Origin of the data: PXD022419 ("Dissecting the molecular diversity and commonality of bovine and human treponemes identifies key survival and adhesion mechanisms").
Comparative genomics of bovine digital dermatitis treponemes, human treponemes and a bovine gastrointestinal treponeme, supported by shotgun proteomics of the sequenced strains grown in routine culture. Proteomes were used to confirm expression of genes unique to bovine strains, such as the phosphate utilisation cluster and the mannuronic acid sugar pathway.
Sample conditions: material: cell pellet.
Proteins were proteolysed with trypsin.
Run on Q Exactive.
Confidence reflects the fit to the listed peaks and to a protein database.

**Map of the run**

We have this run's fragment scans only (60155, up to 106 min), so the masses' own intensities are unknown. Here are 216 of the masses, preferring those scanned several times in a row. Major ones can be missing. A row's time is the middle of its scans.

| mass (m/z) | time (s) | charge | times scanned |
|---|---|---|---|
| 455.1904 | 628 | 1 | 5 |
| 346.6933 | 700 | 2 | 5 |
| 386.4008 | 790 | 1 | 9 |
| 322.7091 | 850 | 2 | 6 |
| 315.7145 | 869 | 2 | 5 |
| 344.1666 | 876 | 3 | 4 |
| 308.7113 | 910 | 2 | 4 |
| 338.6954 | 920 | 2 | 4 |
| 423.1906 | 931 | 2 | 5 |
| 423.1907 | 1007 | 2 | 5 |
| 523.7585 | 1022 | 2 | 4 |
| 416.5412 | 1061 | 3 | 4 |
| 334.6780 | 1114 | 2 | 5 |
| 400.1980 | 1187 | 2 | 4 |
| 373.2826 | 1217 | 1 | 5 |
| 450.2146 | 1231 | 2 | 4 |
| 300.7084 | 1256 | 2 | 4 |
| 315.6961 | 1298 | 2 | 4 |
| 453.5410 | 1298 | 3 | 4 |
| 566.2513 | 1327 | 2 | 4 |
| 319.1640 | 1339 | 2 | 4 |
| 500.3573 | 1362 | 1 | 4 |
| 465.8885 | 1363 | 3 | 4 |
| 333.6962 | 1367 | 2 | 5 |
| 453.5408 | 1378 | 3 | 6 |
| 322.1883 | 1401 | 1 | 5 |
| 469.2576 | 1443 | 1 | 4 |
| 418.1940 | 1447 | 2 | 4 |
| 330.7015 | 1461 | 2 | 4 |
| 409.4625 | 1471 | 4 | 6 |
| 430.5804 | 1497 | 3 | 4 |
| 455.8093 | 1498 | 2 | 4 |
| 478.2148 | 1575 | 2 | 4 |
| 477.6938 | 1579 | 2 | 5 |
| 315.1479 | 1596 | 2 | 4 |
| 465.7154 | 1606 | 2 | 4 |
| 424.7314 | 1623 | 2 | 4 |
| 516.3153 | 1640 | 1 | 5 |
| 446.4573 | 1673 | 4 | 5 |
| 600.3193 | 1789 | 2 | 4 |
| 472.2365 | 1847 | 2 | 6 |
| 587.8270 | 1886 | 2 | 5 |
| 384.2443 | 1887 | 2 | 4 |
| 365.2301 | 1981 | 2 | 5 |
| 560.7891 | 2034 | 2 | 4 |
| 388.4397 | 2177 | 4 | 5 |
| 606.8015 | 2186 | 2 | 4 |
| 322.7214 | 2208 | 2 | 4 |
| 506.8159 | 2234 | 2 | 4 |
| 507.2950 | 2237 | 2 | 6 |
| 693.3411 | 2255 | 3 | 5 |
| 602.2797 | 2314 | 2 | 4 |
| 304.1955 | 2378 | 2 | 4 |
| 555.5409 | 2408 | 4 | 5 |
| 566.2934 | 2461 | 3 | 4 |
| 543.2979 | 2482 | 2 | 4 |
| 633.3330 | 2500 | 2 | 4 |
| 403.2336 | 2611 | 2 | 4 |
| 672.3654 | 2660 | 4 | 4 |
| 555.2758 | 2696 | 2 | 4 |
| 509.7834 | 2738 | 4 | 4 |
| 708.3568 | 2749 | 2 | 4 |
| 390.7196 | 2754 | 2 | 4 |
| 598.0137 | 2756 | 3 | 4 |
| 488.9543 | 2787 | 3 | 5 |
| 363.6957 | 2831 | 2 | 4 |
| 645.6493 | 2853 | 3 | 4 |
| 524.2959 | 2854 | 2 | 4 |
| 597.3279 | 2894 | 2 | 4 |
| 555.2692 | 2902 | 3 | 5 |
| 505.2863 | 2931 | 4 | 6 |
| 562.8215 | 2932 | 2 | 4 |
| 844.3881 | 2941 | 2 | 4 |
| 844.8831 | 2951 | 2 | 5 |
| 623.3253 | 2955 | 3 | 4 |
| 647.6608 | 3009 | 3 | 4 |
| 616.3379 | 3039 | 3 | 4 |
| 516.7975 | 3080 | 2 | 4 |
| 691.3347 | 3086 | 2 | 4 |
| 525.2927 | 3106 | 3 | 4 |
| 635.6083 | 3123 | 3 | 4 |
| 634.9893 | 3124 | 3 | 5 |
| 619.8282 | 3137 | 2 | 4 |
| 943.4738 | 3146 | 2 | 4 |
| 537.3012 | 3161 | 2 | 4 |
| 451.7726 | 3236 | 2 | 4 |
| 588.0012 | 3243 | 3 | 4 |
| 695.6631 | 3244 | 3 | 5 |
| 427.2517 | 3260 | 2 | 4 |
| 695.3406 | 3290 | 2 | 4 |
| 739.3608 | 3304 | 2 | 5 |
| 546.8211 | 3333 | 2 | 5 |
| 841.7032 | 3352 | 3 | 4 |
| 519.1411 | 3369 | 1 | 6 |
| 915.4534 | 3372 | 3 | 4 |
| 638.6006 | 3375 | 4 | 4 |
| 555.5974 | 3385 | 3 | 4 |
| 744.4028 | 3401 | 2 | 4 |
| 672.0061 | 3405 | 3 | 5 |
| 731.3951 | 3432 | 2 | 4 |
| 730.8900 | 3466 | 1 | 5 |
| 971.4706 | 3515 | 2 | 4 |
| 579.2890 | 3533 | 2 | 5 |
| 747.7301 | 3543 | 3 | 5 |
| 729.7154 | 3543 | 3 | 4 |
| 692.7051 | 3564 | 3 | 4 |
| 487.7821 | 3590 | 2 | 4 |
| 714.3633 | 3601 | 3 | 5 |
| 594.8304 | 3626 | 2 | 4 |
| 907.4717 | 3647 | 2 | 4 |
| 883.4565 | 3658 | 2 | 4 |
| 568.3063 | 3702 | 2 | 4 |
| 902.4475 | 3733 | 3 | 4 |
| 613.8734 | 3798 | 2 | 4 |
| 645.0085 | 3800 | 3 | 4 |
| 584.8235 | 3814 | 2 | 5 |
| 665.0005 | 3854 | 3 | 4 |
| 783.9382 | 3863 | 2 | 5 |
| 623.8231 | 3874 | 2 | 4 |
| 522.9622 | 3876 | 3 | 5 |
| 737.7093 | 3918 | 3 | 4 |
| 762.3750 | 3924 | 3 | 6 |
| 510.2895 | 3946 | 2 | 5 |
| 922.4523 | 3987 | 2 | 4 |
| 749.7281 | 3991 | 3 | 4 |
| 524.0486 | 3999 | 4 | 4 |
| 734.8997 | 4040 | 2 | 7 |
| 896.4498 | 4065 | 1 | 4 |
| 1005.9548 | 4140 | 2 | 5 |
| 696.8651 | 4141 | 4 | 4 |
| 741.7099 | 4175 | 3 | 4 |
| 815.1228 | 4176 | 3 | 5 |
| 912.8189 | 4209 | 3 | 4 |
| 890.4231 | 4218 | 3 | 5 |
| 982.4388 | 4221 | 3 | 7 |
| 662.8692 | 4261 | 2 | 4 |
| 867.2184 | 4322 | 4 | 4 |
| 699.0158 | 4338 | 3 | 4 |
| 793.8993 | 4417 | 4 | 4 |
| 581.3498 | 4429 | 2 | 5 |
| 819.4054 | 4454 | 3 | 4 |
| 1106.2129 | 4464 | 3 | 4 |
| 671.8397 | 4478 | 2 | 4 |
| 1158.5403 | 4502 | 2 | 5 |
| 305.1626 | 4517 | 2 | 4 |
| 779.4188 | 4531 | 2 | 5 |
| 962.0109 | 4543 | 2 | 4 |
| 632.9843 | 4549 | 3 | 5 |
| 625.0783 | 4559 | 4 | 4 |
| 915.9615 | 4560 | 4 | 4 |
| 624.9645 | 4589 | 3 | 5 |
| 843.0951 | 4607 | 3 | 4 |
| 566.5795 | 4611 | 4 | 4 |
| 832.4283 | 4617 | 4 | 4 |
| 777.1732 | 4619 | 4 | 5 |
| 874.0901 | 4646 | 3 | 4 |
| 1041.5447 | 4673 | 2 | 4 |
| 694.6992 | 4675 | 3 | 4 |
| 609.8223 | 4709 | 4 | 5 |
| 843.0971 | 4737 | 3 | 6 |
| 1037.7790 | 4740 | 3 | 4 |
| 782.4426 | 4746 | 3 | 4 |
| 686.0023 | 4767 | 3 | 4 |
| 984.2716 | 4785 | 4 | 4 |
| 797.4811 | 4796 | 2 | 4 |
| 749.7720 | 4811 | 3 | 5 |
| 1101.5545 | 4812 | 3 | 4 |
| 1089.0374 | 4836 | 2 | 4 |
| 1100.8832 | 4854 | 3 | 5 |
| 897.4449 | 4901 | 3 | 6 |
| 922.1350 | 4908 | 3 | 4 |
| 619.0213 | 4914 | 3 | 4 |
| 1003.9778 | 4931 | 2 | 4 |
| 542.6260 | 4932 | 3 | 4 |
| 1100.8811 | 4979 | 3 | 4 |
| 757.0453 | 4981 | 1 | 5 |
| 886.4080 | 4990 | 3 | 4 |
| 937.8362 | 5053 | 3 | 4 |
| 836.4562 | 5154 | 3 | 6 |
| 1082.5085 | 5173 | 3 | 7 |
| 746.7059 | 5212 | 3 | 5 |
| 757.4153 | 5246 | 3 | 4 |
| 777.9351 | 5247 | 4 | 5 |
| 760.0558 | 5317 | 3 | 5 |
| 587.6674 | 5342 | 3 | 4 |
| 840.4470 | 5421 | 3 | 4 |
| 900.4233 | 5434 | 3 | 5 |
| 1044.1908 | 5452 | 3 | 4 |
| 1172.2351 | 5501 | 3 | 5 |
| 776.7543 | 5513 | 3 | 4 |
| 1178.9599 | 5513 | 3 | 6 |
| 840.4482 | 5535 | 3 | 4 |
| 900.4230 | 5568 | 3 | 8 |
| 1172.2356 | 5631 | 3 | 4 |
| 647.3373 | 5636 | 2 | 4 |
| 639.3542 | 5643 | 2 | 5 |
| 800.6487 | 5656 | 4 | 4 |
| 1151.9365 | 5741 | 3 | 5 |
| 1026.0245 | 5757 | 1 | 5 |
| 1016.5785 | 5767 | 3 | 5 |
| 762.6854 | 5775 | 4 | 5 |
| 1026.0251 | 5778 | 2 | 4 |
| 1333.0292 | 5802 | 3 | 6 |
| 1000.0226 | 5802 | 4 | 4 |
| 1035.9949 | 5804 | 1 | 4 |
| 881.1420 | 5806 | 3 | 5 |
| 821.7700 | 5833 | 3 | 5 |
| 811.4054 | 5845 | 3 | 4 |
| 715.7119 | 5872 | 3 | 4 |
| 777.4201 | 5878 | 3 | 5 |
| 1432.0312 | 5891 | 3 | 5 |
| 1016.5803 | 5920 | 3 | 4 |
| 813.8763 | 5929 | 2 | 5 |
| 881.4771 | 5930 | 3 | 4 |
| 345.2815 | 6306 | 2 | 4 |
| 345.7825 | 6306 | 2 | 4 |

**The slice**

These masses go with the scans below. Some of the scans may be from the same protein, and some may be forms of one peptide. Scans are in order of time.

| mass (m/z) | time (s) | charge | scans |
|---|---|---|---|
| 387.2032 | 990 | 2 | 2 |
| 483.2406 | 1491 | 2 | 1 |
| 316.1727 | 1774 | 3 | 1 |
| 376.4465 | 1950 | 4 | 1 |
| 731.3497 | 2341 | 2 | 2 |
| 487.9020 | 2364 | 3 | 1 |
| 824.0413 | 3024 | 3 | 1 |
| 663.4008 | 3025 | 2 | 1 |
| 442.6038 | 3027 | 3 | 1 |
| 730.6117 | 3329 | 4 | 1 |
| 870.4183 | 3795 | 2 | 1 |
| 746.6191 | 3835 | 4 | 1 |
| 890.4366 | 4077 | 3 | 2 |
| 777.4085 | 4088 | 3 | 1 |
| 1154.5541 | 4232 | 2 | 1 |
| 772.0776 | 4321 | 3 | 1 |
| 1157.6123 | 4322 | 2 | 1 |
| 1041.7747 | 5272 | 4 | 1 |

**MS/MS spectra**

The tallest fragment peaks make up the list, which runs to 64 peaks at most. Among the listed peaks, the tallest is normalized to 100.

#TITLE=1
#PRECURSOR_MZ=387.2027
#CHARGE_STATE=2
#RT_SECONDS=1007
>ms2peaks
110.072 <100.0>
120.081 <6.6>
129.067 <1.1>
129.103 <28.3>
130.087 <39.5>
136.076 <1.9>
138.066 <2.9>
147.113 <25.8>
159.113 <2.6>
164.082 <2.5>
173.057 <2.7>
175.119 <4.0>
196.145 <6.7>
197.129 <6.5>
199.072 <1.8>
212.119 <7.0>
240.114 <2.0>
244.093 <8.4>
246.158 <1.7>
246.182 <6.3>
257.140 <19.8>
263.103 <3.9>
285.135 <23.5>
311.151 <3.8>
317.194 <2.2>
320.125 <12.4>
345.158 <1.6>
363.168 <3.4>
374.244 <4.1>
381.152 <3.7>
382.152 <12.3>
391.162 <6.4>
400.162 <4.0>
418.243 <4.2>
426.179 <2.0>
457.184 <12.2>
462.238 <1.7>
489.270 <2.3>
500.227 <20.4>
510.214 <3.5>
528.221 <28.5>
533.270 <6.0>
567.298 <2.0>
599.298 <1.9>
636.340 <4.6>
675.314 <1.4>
Shortlist:
  HFDGAVK | 0.99
Matched peaks: 110.07 = imm. H, 130.09 = y1-NH3, 528.22 = b5, 129.10 = y1-H2O, 147.11 = y1, 285.14 = b2, 500.23 = a5, 257.14 = a2, 320.13 = int FDG, 382.15 = b3-H2O, 457.18 = b4, 244.09 = int DGA, 120.08 = imm. F, 391.16 = int FDGA, 246.18 = y2, 636.34 = y6, 374.24 = y4, 400.16 = b3, 263.10 = int FD, 510.21 = b5-H2O, 173.06 = int DG, 489.27 = y5, 129.07 = int GA

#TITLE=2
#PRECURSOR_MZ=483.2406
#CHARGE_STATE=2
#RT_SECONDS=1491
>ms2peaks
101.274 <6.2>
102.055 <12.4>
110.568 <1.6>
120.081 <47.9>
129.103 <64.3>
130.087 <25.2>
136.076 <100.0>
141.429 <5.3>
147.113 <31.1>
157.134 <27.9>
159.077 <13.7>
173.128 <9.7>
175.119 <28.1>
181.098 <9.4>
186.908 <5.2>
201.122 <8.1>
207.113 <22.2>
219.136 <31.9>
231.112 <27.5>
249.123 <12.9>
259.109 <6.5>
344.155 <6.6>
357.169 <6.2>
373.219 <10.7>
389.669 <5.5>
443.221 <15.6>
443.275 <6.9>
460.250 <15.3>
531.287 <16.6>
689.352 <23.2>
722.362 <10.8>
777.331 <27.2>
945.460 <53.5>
Shortlist:
  EFSAASPTR | 0.95
Matched peaks: 120.08 = imm. F, 175.12 = y1, 689.35 = y7, 531.29 = y5, 443.22 = y4-NH3, 460.25 = y4, 249.12 = a2, 102.06 = a1, 373.22 = y3, 259.11 = b2-H2O

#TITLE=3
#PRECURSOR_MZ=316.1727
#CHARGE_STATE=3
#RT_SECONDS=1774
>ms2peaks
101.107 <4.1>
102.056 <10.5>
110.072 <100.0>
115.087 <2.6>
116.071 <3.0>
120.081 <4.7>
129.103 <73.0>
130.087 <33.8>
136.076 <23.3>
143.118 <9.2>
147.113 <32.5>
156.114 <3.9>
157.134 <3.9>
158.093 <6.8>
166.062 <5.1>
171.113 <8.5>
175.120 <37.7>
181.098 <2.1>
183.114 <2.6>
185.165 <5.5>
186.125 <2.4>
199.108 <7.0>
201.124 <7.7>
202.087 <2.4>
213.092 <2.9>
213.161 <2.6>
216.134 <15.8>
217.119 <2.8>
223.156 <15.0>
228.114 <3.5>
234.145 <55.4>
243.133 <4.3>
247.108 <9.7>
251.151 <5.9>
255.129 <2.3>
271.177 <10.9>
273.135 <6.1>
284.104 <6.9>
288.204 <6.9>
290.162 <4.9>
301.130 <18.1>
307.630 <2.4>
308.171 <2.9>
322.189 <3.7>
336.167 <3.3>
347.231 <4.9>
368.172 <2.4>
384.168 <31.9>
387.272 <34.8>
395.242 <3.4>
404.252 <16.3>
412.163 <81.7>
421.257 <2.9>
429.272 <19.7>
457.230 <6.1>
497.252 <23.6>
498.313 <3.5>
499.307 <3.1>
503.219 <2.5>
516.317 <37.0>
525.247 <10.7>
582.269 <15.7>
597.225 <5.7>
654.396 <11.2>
Shortlist:
  EYHIGLSK | 0.99
Matched peaks: 110.07 = imm. H, 412.16 = b3-H2O, 129.10 = y1-H2O, 234.15 = y2, 130.09 = y1-NH3, 147.11 = y1, 136.08 = imm. Y, 301.13 = int YH, 404.25 = y4, 216.13 = y2-H2O, 582.27 = b5-H2O, 223.16 = int HI-CO, 654.40 = y6, 525.25 = b4-H2O, 102.06 = a1, 143.12 = int IG-CO, 171.11 = int IG, 201.12 = int LS, 273.14 = int YH-CO, 251.15 = int HI, 347.23 = y3, 101.11 = imm. K, 421.26 = int HIGL, 308.17 = int HIG, 217.12 = y2-NH3, 183.11 = int LS-H2O

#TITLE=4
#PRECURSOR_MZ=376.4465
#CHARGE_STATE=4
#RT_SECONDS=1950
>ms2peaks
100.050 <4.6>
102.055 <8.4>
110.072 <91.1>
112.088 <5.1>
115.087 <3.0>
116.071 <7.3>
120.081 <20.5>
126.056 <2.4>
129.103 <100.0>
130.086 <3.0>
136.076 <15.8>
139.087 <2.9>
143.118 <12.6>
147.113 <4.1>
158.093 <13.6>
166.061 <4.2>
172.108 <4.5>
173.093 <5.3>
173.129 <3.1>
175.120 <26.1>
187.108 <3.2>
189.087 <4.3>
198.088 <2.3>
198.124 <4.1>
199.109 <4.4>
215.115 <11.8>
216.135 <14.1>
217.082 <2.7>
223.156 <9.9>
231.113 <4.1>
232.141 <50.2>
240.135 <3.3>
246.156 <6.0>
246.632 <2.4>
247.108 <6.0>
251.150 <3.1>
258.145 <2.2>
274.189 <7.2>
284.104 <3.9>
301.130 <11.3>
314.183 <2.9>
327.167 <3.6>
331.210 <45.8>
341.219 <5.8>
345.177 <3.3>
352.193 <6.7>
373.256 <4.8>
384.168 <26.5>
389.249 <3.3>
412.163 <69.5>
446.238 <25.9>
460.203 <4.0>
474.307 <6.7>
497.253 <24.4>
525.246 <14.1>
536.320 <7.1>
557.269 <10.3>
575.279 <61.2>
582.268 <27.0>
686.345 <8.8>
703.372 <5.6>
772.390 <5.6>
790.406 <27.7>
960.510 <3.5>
Against scan 3, the neutral mass is about 556.26 Da heavier. Shifted by that mass: that scan's y1 to 703.37 (y6 here), y2 to 790.41 (y7 here), y4 to 960.51 (y9 here).
Shortlist:
  EYHIGLSKEDVGR | 0.99
Matched peaks: 110.07 = imm. H, 412.16 = b3-H2O, 575.28 = y5, 232.14 = y2, 331.21 = y3, 790.41 = y7, 582.27 = b5-H2O, 175.12 = y1, 446.24 = y4, 136.08 = imm. Y, 216.14 = int SK, 525.25 = b4-H2O, 158.09 = y1-NH3, 215.12 = y2-NH3, 301.13 = int YH, 557.27 = y5-H2O, 223.16 = int HI-CO, 686.35 = y6-NH3, 102.06 = a1, 352.19 = y6(2+), 703.37 = y6, 772.39 = y7-H2O, 112.09 = imm. R-NH3, 198.12 = int SK-H2O, 460.20 = int SKED, 327.17 = int SKE-H2O, 960.51 = y9, 240.14 = int KE-H2O, 345.18 = int SKE, 251.15 = int HI, 314.18 = y3-NH3, 258.15 = int KE

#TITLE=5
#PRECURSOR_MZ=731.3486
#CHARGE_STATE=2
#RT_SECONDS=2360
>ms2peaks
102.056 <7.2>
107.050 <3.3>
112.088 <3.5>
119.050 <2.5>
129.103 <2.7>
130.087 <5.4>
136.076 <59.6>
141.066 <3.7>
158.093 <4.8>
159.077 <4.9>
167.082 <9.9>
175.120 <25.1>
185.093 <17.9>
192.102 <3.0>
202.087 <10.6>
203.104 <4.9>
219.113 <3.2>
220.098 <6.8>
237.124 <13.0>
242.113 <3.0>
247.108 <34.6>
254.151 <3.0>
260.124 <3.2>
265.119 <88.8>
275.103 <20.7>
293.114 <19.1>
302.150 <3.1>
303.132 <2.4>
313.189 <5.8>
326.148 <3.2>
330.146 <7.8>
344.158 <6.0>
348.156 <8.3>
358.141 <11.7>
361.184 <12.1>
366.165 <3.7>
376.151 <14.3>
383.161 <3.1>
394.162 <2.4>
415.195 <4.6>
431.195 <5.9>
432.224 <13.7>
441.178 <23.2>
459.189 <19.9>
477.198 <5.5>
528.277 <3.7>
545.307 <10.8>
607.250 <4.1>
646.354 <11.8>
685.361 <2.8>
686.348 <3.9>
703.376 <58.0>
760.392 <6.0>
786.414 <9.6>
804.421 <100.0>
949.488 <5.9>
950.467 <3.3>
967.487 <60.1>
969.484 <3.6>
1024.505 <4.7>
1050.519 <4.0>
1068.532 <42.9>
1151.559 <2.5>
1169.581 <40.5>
Shortlist:
  EYTTYTGTLAGER | 0.99
Matched peaks: 804.42 = y8, 265.12 = a2, 967.49 = y9, 136.08 = imm. Y, 703.38 = y7, 1068.53 = y10, 1169.58 = y11, 175.12 = y1, 275.10 = b2-H2O, 293.11 = b2, 185.09 = int TT-H2O, 376.15 = b3-H2O, 432.22 = y4, 361.18 = y3, 646.35 = y6, 545.31 = y5, 786.41 = y8-H2O, 102.06 = a1, 344.16 = y3-NH3, 477.20 = b4-H2O, 203.10 = int TT, 159.08 = int TG, 158.09 = y1-NH3, 415.20 = y4-NH3, 1050.52 = y10-H2O, 686.35 = y7-NH3, 528.28 = y5-NH3, 141.07 = int TG-H2O, 366.17 = a3, 112.09 = imm. R-NH3, 950.47 = y9-NH3, 260.12 = int TGT, 242.11 = int TGT-H2O, 685.36 = y7-H2O, 394.16 = b3

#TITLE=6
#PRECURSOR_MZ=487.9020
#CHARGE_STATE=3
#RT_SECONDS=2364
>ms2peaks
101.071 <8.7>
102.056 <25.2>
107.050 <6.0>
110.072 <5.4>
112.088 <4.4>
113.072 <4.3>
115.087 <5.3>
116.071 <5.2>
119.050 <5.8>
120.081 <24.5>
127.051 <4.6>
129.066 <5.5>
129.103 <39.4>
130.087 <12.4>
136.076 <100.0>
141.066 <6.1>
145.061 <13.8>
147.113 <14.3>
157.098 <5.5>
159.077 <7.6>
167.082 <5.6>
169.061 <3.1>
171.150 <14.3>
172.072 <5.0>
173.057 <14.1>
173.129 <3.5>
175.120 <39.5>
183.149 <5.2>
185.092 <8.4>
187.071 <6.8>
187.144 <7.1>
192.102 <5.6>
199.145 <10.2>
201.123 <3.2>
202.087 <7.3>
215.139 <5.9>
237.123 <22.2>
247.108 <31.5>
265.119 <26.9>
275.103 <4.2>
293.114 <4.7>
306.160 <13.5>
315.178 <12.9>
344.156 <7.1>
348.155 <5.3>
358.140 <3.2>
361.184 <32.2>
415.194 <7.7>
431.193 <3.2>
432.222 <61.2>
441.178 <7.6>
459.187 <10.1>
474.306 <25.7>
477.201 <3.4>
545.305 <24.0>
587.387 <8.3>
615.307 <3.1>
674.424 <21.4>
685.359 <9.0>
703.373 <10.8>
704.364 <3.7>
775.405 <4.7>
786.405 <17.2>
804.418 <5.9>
The same neutral mass as scan 5, in a different charge state and at about the same time. Shared peaks include that scan's b2, y1, y3, y4, y5, y7 and y8.
Shortlist:
  EYTTYTGTLAGER | 0.99
Matched peaks: 136.08 = imm. Y, 432.22 = y4, 175.12 = y1, 361.18 = y3, 265.12 = a2, 102.06 = a1, 545.31 = y5, 786.41 = y8-H2O, 703.37 = y7, 685.36 = y7-H2O, 101.07 = int AG-CO, 415.19 = y4-NH3, 159.08 = int TG, 187.14 = int TL-CO, 344.16 = y3-NH3, 187.07 = int GE, 141.07 = int TG-H2O, 215.14 = int TL, 804.42 = y8, 129.07 = int AG, 293.11 = b2, 112.09 = imm. R-NH3, 275.10 = b2-H2O, 477.20 = b4-H2O, 169.06 = int GE-H2O

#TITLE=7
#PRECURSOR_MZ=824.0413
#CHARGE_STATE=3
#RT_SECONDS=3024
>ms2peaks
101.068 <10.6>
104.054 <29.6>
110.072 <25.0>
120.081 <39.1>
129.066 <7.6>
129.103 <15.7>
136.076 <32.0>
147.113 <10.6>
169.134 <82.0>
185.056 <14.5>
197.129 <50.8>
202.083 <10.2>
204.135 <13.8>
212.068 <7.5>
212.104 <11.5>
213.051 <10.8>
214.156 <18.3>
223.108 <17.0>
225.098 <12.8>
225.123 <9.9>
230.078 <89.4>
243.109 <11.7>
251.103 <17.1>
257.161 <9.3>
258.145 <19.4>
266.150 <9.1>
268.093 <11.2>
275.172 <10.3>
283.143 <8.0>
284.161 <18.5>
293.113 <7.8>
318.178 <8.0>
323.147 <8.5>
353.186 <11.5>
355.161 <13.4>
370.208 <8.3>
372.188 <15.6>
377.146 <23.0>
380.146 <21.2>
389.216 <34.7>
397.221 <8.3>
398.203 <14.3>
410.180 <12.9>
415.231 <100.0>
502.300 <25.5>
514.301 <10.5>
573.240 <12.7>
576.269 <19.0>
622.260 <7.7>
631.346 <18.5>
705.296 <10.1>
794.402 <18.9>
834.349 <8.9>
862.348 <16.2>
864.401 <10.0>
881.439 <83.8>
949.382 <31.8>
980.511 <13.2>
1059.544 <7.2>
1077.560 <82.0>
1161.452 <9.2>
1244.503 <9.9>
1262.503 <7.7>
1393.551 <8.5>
Shortlist:
  DNFYGQHSPDTMPVSYELNQK | 0.99
Matched peaks: 230.08 = b2, 881.44 = y7, 1077.56 = y9, 169.13 = int PV-CO, 197.13 = int PV, 120.08 = imm. F, 389.22 = y3, 136.08 = imm. Y, 949.38 = b8, 104.05 = imm. M, 502.30 = y4, 110.07 = imm. H, 377.15 = b3, 380.15 = int SYE, 258.15 = y2-NH3, 576.27 = int PVSYE, 794.40 = y6, 631.35 = y5, 284.16 = int PVS, 251.10 = int SY, 223.11 = int SY-CO, 862.35 = b7, 129.10 = y1-H2O, 372.19 = y3-NH3, 980.51 = y8, 410.18 = int GQHS, 225.10 = int HS, 243.11 = int NQ, 213.05 = b2-NH3, 147.11 = y1, 275.17 = y2, 202.08 = a2, 1244.50 = b11-H2O, 257.16 = y2-H2O, 1161.45 = b10, 266.15 = int PVS-H2O, 323.15 = int GQH, 1393.55 = b12, 293.11 = int YE, 1262.50 = b11, 212.07 = b2-H2O, 1059.54 = y9-H2O
Likely co-fragmented peptide: QLQQADTFSLVPNGK [z=2] - 204.14 = y2, 318.18 = y3, 370.21 = b3, 415.23 = y4, 514.30 = y5

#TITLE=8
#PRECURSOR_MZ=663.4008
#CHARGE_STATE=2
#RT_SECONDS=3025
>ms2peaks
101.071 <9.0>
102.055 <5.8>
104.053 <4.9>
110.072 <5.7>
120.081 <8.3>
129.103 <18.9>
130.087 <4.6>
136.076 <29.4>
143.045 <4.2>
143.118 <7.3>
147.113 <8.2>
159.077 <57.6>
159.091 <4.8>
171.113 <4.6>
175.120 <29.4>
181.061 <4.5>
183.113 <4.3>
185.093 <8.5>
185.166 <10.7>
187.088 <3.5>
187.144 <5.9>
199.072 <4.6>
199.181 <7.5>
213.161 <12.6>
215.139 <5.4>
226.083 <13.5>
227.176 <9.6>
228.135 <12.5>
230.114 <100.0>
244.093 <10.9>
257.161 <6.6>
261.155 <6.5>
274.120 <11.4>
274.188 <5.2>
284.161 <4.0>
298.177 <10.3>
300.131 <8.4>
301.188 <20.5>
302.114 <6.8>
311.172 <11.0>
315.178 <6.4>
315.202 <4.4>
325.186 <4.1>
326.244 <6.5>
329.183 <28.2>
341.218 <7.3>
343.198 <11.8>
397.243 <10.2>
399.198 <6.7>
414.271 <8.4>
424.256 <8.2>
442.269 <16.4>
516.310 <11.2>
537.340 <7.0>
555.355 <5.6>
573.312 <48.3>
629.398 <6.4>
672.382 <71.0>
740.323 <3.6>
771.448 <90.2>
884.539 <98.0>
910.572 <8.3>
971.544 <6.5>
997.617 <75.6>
Shortlist:
  TGAVLLVVGNQVR | 0.99
Matched peaks: 230.11 = b3, 884.54 = y8, 771.45 = y7, 997.62 = y9, 672.38 = y6, 159.08 = b2, 573.31 = y5, 175.12 = y1, 329.18 = b4, 301.19 = a4, 442.27 = b5, 213.16 = int VL, 228.14 = int QV, 311.17 = b4-H2O, 185.17 = int VL-CO, 227.18 = int LL, 101.07 = imm. Q, 300.13 = int GNQ, 414.27 = a5, 424.26 = b5-H2O, 199.18 = int LL-CO, 143.12 = int AV-CO, 341.22 = int GAVL, 537.34 = b6-H2O, 399.20 = int VGNQ, 257.16 = y2-NH3, 326.24 = int VLL, 555.36 = b6, 274.19 = y2, 171.11 = int AV

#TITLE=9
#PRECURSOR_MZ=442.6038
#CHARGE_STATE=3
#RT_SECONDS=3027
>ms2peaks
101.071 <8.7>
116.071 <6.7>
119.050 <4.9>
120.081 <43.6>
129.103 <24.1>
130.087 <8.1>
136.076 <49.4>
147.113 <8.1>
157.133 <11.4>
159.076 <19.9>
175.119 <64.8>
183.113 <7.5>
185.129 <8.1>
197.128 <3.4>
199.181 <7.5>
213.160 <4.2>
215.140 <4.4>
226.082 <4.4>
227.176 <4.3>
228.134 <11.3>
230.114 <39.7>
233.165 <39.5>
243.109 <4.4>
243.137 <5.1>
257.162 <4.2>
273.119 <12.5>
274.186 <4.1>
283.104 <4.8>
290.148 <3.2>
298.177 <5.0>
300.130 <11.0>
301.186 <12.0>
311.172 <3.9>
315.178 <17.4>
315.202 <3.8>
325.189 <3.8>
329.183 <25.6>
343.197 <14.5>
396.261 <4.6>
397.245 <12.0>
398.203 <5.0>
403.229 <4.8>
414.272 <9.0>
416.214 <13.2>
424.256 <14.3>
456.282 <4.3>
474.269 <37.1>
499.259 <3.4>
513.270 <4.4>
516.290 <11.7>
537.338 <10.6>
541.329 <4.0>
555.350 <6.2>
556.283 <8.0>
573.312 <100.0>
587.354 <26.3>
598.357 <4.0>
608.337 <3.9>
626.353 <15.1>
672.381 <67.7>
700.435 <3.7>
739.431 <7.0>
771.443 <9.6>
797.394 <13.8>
The same neutral mass as scan 8, at another charge and at about the same time. Recurring here: scan 8's b3, b4, b6, y1, y2, y5, y6 and y7.
Shortlist:
  TGAVLLVVGNQVR | 0.99
Matched peaks: 573.31 = y5, 672.38 = y6, 175.12 = y1, 230.11 = b3, 329.18 = b4, 159.08 = b2, 424.26 = b5-H2O, 301.19 = a4, 516.29 = y4, 228.13 = int QV, 300.13 = int GNQ, 537.34 = b6-H2O, 771.44 = y7, 101.07 = imm. Q, 556.28 = y5-NH3, 199.18 = int LL-CO, 555.35 = b6, 243.11 = int NQ, 227.18 = int LL, 213.16 = int VL, 257.16 = y2-NH3, 274.19 = y2, 311.17 = b4-H2O, 499.26 = y4-NH3

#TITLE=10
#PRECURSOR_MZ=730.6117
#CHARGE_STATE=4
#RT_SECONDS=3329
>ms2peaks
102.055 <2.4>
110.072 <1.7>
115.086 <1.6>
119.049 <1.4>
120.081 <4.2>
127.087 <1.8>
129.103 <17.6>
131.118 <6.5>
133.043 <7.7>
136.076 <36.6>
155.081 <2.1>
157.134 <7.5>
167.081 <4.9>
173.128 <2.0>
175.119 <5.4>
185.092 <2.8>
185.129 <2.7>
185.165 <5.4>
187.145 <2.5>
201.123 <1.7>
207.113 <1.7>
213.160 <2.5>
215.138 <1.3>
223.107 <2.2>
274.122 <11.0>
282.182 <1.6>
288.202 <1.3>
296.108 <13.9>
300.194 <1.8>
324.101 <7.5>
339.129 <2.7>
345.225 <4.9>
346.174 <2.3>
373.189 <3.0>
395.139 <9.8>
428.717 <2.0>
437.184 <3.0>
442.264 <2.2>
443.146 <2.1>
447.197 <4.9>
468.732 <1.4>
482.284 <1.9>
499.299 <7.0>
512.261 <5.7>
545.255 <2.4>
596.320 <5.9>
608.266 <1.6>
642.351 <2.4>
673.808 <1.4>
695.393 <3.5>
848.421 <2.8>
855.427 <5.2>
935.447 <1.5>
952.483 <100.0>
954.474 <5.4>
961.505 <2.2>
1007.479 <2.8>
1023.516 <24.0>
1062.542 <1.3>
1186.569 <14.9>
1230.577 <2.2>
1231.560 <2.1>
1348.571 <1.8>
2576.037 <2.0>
Shortlist:
  ALKEAESYDGPSIVLC(cam)YAPC(cam)VNHGLR | 0.99
Matched peaks: 952.48 = y8, 136.08 = imm. Y, 1023.52 = y9, 1186.57 = y10, 296.11 = int C(cam)Y-CO, 274.12 = int LC(cam), 395.14 = int C(cam)YA, 133.04 = imm. C(cam), 324.10 = int C(cam)Y, 157.13 = a2, 596.32 = y5, 512.26 = y9(2+), 185.17 = int IV-CO, 175.12 = y1, 855.43 = y7, 167.08 = int PS-H2O, 345.23 = y3, 695.39 = y6, 373.19 = int VLC(cam), 437.18 = int LC(cam)Y, 185.09 = int PS, 1007.48 = b9, 185.13 = b2, 213.16 = int IV, 102.06 = imm. E, 642.35 = b6, 442.26 = b4, 1230.58 = b12-H2O, 1231.56 = b12-NH3, 155.08 = int GP, 173.13 = int SI-CO, 482.28 = y4, 300.19 = int SIV, 127.09 = int GP-CO, 110.07 = imm. H, 201.12 = int SI, 282.18 = int SIV-H2O, 935.45 = y8-NH3, 673.81 = y11(2+), 288.20 = y2

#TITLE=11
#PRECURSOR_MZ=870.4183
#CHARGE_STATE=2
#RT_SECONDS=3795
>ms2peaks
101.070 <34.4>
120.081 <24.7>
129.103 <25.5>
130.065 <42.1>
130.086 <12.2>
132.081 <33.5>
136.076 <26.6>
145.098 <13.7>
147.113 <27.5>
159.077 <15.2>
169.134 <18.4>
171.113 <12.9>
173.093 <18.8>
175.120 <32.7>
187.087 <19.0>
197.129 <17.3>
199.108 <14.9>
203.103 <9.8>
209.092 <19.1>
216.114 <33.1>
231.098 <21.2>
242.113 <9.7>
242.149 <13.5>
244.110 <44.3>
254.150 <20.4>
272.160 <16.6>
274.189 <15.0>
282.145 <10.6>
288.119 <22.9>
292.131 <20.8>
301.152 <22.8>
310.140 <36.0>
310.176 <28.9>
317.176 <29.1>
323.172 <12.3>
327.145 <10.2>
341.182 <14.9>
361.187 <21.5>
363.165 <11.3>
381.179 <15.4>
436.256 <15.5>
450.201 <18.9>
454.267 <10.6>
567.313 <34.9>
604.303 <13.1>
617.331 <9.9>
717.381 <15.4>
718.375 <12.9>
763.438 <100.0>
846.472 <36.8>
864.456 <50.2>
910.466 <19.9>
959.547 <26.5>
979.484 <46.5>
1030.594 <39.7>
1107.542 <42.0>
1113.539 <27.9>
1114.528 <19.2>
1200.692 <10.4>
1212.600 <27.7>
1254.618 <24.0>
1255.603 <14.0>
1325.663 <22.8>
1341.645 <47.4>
Shortlist:
  EPTASFQDFINSEVR | 0.99
Matched peaks: 864.46 = y7, 1341.65 = y11, 979.48 = y8, 1107.54 = y9, 310.14 = b3-H2O, 101.07 = imm. Q, 175.12 = y1, 120.08 = imm. F, 1254.62 = y10, 209.09 = b2-H2O, 717.38 = y6, 381.18 = b4-H2O, 274.19 = y2, 199.11 = a2, 604.30 = y5, 363.17 = int SFQ

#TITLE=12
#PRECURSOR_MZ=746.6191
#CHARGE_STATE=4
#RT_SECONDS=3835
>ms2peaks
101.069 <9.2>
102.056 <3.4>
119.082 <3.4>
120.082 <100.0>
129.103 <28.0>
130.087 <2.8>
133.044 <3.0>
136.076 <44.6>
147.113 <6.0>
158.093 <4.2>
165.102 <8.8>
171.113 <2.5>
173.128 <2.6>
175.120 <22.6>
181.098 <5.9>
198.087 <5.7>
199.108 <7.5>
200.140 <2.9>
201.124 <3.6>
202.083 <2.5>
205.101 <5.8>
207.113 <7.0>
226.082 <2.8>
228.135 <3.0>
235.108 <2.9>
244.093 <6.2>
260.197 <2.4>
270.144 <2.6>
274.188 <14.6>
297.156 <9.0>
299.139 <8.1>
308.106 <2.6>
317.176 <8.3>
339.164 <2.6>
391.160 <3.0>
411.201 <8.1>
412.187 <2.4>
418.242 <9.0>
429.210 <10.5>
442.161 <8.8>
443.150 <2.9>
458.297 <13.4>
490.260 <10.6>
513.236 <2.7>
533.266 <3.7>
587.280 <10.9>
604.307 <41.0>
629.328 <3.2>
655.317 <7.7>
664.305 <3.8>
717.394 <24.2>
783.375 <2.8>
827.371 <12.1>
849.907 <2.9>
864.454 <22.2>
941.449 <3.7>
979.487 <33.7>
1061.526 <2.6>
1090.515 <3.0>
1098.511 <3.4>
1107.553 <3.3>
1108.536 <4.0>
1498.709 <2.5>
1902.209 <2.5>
Compared with scan 11, this peptide measures about 1243.63 Da heavier. Shared peaks include scan 11's y1, y2, y5, y6, y7, y8 and y9.
Shortlist:
  EGKNPFQLDSKEPTASFQDFINSEVR | 0.90
Matched peaks: 120.08 = imm. F, 604.31 = y5, 979.49 = y8, 717.39 = y6, 175.12 = y1, 864.45 = y7, 274.19 = y2, 587.28 = y5-NH3, 490.26 = y4, 429.21 = b4, 297.16 = b3-H2O, 411.20 = b4-H2O, 655.32 = b6-H2O, 199.11 = int PT, 207.11 = int SF-CO, 244.09 = int QD, 181.10 = int PT-H2O, 158.09 = y1-NH3, 102.06 = a1, 1098.51 = b10-H2O, 1107.55 = y9, 1090.52 = y9-NH3, 228.14 = int IN, 391.16 = int FQD, 200.14 = int IN-CO, 235.11 = int SF, 783.38 = b7-H2O, 270.14 = int PTA, 202.08 = int NS, 171.11 = int PT-CO, 412.19 = b4-NH3

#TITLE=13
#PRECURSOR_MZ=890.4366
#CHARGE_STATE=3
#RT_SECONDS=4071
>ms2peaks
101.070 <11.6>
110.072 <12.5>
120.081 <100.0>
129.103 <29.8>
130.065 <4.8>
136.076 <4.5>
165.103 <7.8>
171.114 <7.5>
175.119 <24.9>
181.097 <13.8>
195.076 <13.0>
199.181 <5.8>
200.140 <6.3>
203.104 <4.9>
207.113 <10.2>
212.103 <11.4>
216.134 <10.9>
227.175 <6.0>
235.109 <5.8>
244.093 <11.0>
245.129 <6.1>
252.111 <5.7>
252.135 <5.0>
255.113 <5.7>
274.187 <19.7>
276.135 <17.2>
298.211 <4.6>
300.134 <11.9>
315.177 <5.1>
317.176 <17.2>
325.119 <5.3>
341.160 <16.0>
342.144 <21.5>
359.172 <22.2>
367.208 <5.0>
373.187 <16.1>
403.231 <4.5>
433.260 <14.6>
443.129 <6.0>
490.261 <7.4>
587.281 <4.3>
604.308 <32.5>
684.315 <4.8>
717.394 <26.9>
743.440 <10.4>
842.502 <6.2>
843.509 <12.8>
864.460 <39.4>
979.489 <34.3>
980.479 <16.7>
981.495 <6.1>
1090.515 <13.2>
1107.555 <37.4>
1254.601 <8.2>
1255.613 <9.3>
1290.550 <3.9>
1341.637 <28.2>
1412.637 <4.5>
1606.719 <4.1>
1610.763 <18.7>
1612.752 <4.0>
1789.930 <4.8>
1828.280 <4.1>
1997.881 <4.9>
Against scan 12, this peptide measures about 314.16 Da lighter. Shared peaks include scan 12's y1, y2, y4, y5, y6, y7, y8 and y9.
Shortlist:
  NPFQLDSKEPTASFQDFINSEVR | 0.99
Matched peaks: 120.08 = imm. F, 864.46 = y7, 1107.56 = y9, 979.49 = y8, 604.31 = y5, 1341.64 = y11, 717.39 = y6, 175.12 = y1, 359.17 = b3, 342.14 = b3-NH3, 274.19 = y2, 1610.76 = y14, 276.14 = int FQ, 373.19 = int PFQ, 341.16 = b3-H2O, 1090.52 = b19(2+), 195.08 = b2-NH3, 101.07 = imm. Q, 212.10 = b2, 244.09 = int QD, 216.13 = int SK, 207.11 = int SF-CO, 1255.61 = y10 13C, 1254.60 = y10, 490.26 = y4, 245.13 = int PF, 235.11 = int SF, 403.23 = y3, 587.28 = y5-NH3

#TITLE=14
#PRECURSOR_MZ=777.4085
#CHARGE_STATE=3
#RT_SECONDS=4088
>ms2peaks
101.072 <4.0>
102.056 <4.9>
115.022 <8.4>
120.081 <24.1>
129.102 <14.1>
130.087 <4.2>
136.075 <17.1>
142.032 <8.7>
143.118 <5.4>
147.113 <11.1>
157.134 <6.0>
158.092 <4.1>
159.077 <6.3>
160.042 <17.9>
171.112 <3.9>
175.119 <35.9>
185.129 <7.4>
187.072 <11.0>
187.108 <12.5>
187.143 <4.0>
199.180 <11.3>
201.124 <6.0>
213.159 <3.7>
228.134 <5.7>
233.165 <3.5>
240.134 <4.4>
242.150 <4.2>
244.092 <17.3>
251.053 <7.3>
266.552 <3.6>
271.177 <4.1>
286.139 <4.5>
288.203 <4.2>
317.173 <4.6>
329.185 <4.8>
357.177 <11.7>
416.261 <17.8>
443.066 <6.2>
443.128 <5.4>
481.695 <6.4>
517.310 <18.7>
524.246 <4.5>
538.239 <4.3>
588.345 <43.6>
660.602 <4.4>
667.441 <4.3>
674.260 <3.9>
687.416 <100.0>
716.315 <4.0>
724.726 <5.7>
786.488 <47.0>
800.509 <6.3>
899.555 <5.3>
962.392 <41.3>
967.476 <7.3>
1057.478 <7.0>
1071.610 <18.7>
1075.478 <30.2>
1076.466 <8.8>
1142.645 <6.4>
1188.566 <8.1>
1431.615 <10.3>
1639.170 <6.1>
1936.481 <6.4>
Shortlist:
  VGTAGGM(ox)QEDILAGDLVVATGAIR | 0.99
Matched peaks: 687.42 = y7, 786.49 = y8, 588.35 = y6, 962.39 = b10, 175.12 = y1, 1075.48 = b11, 1071.61 = y11, 517.31 = y5, 416.26 = y4, 244.09 = int AGD, 129.10 = a2, 357.18 = int LAGD, 1431.62 = b15, 1188.57 = b12, 185.13 = int LA, 1057.48 = b11-H2O, 1142.65 = y12, 159.08 = int GT, 157.13 = int LA-CO, 143.12 = int VA-CO, 899.56 = y9, 102.06 = imm. E, 329.19 = b4, 286.14 = int GDL, 240.13 = b3-H2O, 288.20 = y2, 242.15 = int LAG, 271.18 = y2-NH3, 158.09 = y1-NH3, 101.07 = imm. Q, 171.11 = int VA, 213.16 = int LV

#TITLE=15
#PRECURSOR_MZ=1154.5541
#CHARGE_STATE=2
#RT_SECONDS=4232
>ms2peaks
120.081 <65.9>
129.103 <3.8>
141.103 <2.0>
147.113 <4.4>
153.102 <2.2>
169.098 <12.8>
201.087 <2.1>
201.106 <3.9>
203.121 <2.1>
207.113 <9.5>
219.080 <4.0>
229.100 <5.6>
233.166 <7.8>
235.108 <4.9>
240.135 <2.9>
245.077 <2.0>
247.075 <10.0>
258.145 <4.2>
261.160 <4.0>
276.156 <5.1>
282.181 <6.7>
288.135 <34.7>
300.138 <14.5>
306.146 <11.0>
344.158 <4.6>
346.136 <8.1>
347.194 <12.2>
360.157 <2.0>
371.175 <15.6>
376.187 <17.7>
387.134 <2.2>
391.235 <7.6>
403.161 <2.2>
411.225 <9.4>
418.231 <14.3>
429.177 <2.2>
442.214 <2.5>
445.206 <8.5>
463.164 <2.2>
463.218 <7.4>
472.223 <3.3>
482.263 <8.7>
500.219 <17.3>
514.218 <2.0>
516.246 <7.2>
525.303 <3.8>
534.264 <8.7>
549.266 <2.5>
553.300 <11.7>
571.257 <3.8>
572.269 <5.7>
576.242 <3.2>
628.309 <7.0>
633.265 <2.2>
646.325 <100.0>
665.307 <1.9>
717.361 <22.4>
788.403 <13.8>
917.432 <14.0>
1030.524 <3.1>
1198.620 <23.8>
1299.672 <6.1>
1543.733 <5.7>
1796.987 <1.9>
Shortlist: none found
Part of the spectrum fits: ASFIDMVDETPAIEAAPMAAEK [z=2] - 147.11 = y1, 276.16 = y2, 306.15 = b3, 347.19 = y3, 418.23 = y4, 549.27 = y5, 646.33 = y6, 717.36 = y7, 1030.52 = y10, 1198.62 = y12, 1543.73 = y15

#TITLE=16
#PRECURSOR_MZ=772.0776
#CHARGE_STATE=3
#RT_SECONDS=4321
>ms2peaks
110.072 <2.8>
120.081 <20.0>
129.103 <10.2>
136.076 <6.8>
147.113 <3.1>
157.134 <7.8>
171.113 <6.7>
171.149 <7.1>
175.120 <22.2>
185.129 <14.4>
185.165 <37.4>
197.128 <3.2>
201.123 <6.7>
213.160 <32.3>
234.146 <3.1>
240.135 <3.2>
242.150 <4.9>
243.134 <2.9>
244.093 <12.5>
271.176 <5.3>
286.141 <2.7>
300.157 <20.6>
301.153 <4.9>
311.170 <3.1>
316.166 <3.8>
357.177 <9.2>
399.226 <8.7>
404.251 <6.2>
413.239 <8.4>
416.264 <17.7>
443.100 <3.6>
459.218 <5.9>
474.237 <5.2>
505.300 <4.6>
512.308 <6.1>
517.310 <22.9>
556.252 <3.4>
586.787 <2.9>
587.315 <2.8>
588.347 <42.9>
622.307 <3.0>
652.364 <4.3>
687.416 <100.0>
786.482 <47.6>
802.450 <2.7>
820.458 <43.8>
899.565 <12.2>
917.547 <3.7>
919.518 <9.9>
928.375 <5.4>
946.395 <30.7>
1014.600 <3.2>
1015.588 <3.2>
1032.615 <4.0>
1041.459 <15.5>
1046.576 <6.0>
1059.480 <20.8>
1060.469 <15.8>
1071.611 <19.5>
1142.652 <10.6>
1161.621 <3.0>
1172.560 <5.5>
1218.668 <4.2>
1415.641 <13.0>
Against scan 14, the neutral mass is about 15.99 Da lighter. Shared peaks include that scan's y4, y5, y6, y7, y8, y9, y11 and y12. Moved by the same mass: scan 14's b10 to 946.40, b11 to 1059.48, b12 to 1172.56, b15 to 1415.64.
Shortlist:
  VGTAGGMQEDILAGDLVVATGAIR | 0.99
Matched peaks: 687.42 = y7, 786.48 = y8, 588.35 = y6, 946.40 = b10, 517.31 = y5, 175.12 = y1, 1059.48 = b11, 1071.61 = y11, 416.26 = y4, 1041.46 = b11-H2O, 185.13 = int LA, 1415.64 = b15, 244.09 = int AGD, 899.57 = y9, 1142.65 = y12, 129.10 = a2, 357.18 = int LAGD, 413.24 = int DILA, 157.13 = int LA-CO, 171.11 = int VA, 1172.56 = b12, 928.38 = b10-H2O, 271.18 = y2-NH3, 301.15 = int ATGA, 242.15 = int LAG, 556.25 = b7-H2O, 240.14 = b3-H2O, 1014.60 = y10, 311.17 = b4-H2O, 286.14 = int GDL
Likely co-fragmented peptide: LVLGEIVPAFTGISK [z=2] - 147.11 = y1, 213.16 = b2, 234.15 = y2, 404.25 = y4, 505.30 = y5, 512.31 = b5, 652.36 = y6, 820.46 = y8, 1032.62 = y10, 1218.67 = y12

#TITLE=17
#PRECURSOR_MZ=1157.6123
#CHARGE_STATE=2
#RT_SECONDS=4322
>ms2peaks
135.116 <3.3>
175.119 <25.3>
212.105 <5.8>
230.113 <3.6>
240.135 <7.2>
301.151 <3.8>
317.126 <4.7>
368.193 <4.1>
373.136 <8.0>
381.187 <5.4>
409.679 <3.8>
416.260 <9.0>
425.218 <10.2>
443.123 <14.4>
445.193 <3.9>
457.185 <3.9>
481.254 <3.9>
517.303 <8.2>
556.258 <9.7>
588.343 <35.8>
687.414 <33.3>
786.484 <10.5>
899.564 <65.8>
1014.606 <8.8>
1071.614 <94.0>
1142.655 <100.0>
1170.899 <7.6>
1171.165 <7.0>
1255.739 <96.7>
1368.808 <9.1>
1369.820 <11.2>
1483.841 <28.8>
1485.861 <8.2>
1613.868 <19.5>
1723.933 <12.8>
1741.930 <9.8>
The same neutral mass as scan 16, in a different charge state and at about the same time. The peaks in common include that scan's y5, y6, y7, y8, y9, y10, y11 and y12.
Shortlist:
  VGTAGGMQEDILAGDLVVATGAIR | 0.99
Matched peaks: 1142.66 = y12, 1255.74 = y13, 1071.61 = y11, 899.56 = y9, 588.34 = y6, 687.41 = y7, 1483.84 = y15, 175.12 = y1, 1723.93 = y17-NH3, 1369.82 = y14 13C, 786.48 = y8, 425.22 = b6-H2O, 556.26 = b7-H2O, 1368.81 = y14, 416.26 = y4, 1014.61 = y10, 517.30 = y5, 373.14 = int QED, 240.14 = b3-H2O, 212.11 = int GTA-H2O, 317.13 = int GMQ, 368.19 = b5-H2O, 301.15 = int ATGA, 230.11 = int GTA

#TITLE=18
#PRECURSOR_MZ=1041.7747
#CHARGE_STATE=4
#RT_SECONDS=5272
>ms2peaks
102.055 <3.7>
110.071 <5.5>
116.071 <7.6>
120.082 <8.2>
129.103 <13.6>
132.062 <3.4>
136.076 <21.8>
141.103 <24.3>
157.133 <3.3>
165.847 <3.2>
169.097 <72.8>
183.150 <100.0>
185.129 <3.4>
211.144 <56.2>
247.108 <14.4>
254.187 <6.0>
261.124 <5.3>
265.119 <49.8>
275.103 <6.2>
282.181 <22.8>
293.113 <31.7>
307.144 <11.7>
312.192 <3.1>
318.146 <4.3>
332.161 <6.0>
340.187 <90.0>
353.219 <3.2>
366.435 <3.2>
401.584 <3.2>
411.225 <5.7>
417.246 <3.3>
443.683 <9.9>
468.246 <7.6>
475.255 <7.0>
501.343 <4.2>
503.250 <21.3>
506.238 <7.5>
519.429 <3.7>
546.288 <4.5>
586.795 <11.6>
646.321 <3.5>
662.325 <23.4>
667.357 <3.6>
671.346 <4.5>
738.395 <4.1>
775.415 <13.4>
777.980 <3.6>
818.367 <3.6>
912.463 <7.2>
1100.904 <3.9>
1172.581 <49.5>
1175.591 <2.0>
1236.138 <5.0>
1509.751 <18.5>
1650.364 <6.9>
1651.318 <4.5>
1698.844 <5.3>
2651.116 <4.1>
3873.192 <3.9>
Shortlist:
  EYAPIEYPAIADFDVTTALKDAAEGLNLPYHLGVAQC(cam)K | 0.60
  something unlisted | 0.40
Matched peaks: 340.19 = int PIE, 265.12 = a2, 1172.58 = y10, 293.11 = b2, 662.33 = y6, 282.18 = int API, 136.08 = imm. Y, 503.25 = int PIEY, 129.10 = y1-H2O, 775.42 = y7, 307.14 = y2, 586.80 = y10(2+), 120.08 = imm. F, 468.25 = int PAIAD, 506.24 = y4, 912.46 = y8, 275.10 = b2-H2O, 332.16 = int YAP, 411.23 = int APIE, 110.07 = imm. H, 1698.84 = y15, 102.06 = a1, 667.36 = int PYHLGV, 353.22 = int PAIA

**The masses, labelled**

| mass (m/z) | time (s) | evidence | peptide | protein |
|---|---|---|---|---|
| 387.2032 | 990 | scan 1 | HFDGAVK | udp |
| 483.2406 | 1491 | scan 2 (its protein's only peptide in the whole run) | EFSAASPTR | Bacterial capsule synthesis protein (A0A0B7GYC2) (rests on one peptide) |
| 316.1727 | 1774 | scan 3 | EYHIGLSK | udp |
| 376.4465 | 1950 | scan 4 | EYHIGLSKEDVGR | udp |
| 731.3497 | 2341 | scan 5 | EYTTYTGTLAGER | udp |
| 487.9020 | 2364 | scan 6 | EYTTYTGTLAGER | udp |
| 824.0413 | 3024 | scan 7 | DNFYGQHSPDTMPVSYELNQK | udp |
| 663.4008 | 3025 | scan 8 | TGAVLLVVGNQVR | udp |
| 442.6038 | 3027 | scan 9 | TGAVLLVVGNQVR | udp |
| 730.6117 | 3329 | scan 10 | ALKEAESYDGPSIVLC(cam)YAPC(cam)VNHGLR | nifJ |
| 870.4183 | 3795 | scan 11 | EPTASFQDFINSEVR | nifJ |
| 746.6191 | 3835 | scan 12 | EGKNPFQLDSKEPTASFQDFINSEVR | nifJ |
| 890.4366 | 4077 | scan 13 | NPFQLDSKEPTASFQDFINSEVR | nifJ |
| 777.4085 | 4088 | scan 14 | VGTAGGM(ox)QEDILAGDLVVATGAIR | udp |
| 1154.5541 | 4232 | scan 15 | unlabelled | - |
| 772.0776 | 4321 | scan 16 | VGTAGGMQEDILAGDLVVATGAIR | udp |
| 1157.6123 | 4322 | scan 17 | VGTAGGMQEDILAGDLVVATGAIR | udp |
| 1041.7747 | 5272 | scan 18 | EYAPIEYPAIADFDVTTALKDAAEGLNLPYHLGVAQC(cam)K (uncertain) | udp, if the peptide is right |

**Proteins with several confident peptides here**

- Scans 1, 3, 4, 5, 6, 7, 8, 9, 14, 16 and 17: 7 peptides of Uridine phosphorylase (udp, A0A0B7GXK4, Treponema phagedenis). These scans cover residues 11-23, 40-46, 52-64, 95-118, 163-183 and 213-225 of its 259 residues. Scan 18 may belong here too.
- Scans 10, 11, 12 and 13: 4 peptides of Pyruvate:ferredoxin (Flavodoxin) oxidoreductase (nifJ, A0AAE6IUL6, Treponema phagedenis). These scans cover residues 1085-1110 and 1141-1166 of its 1202 residues.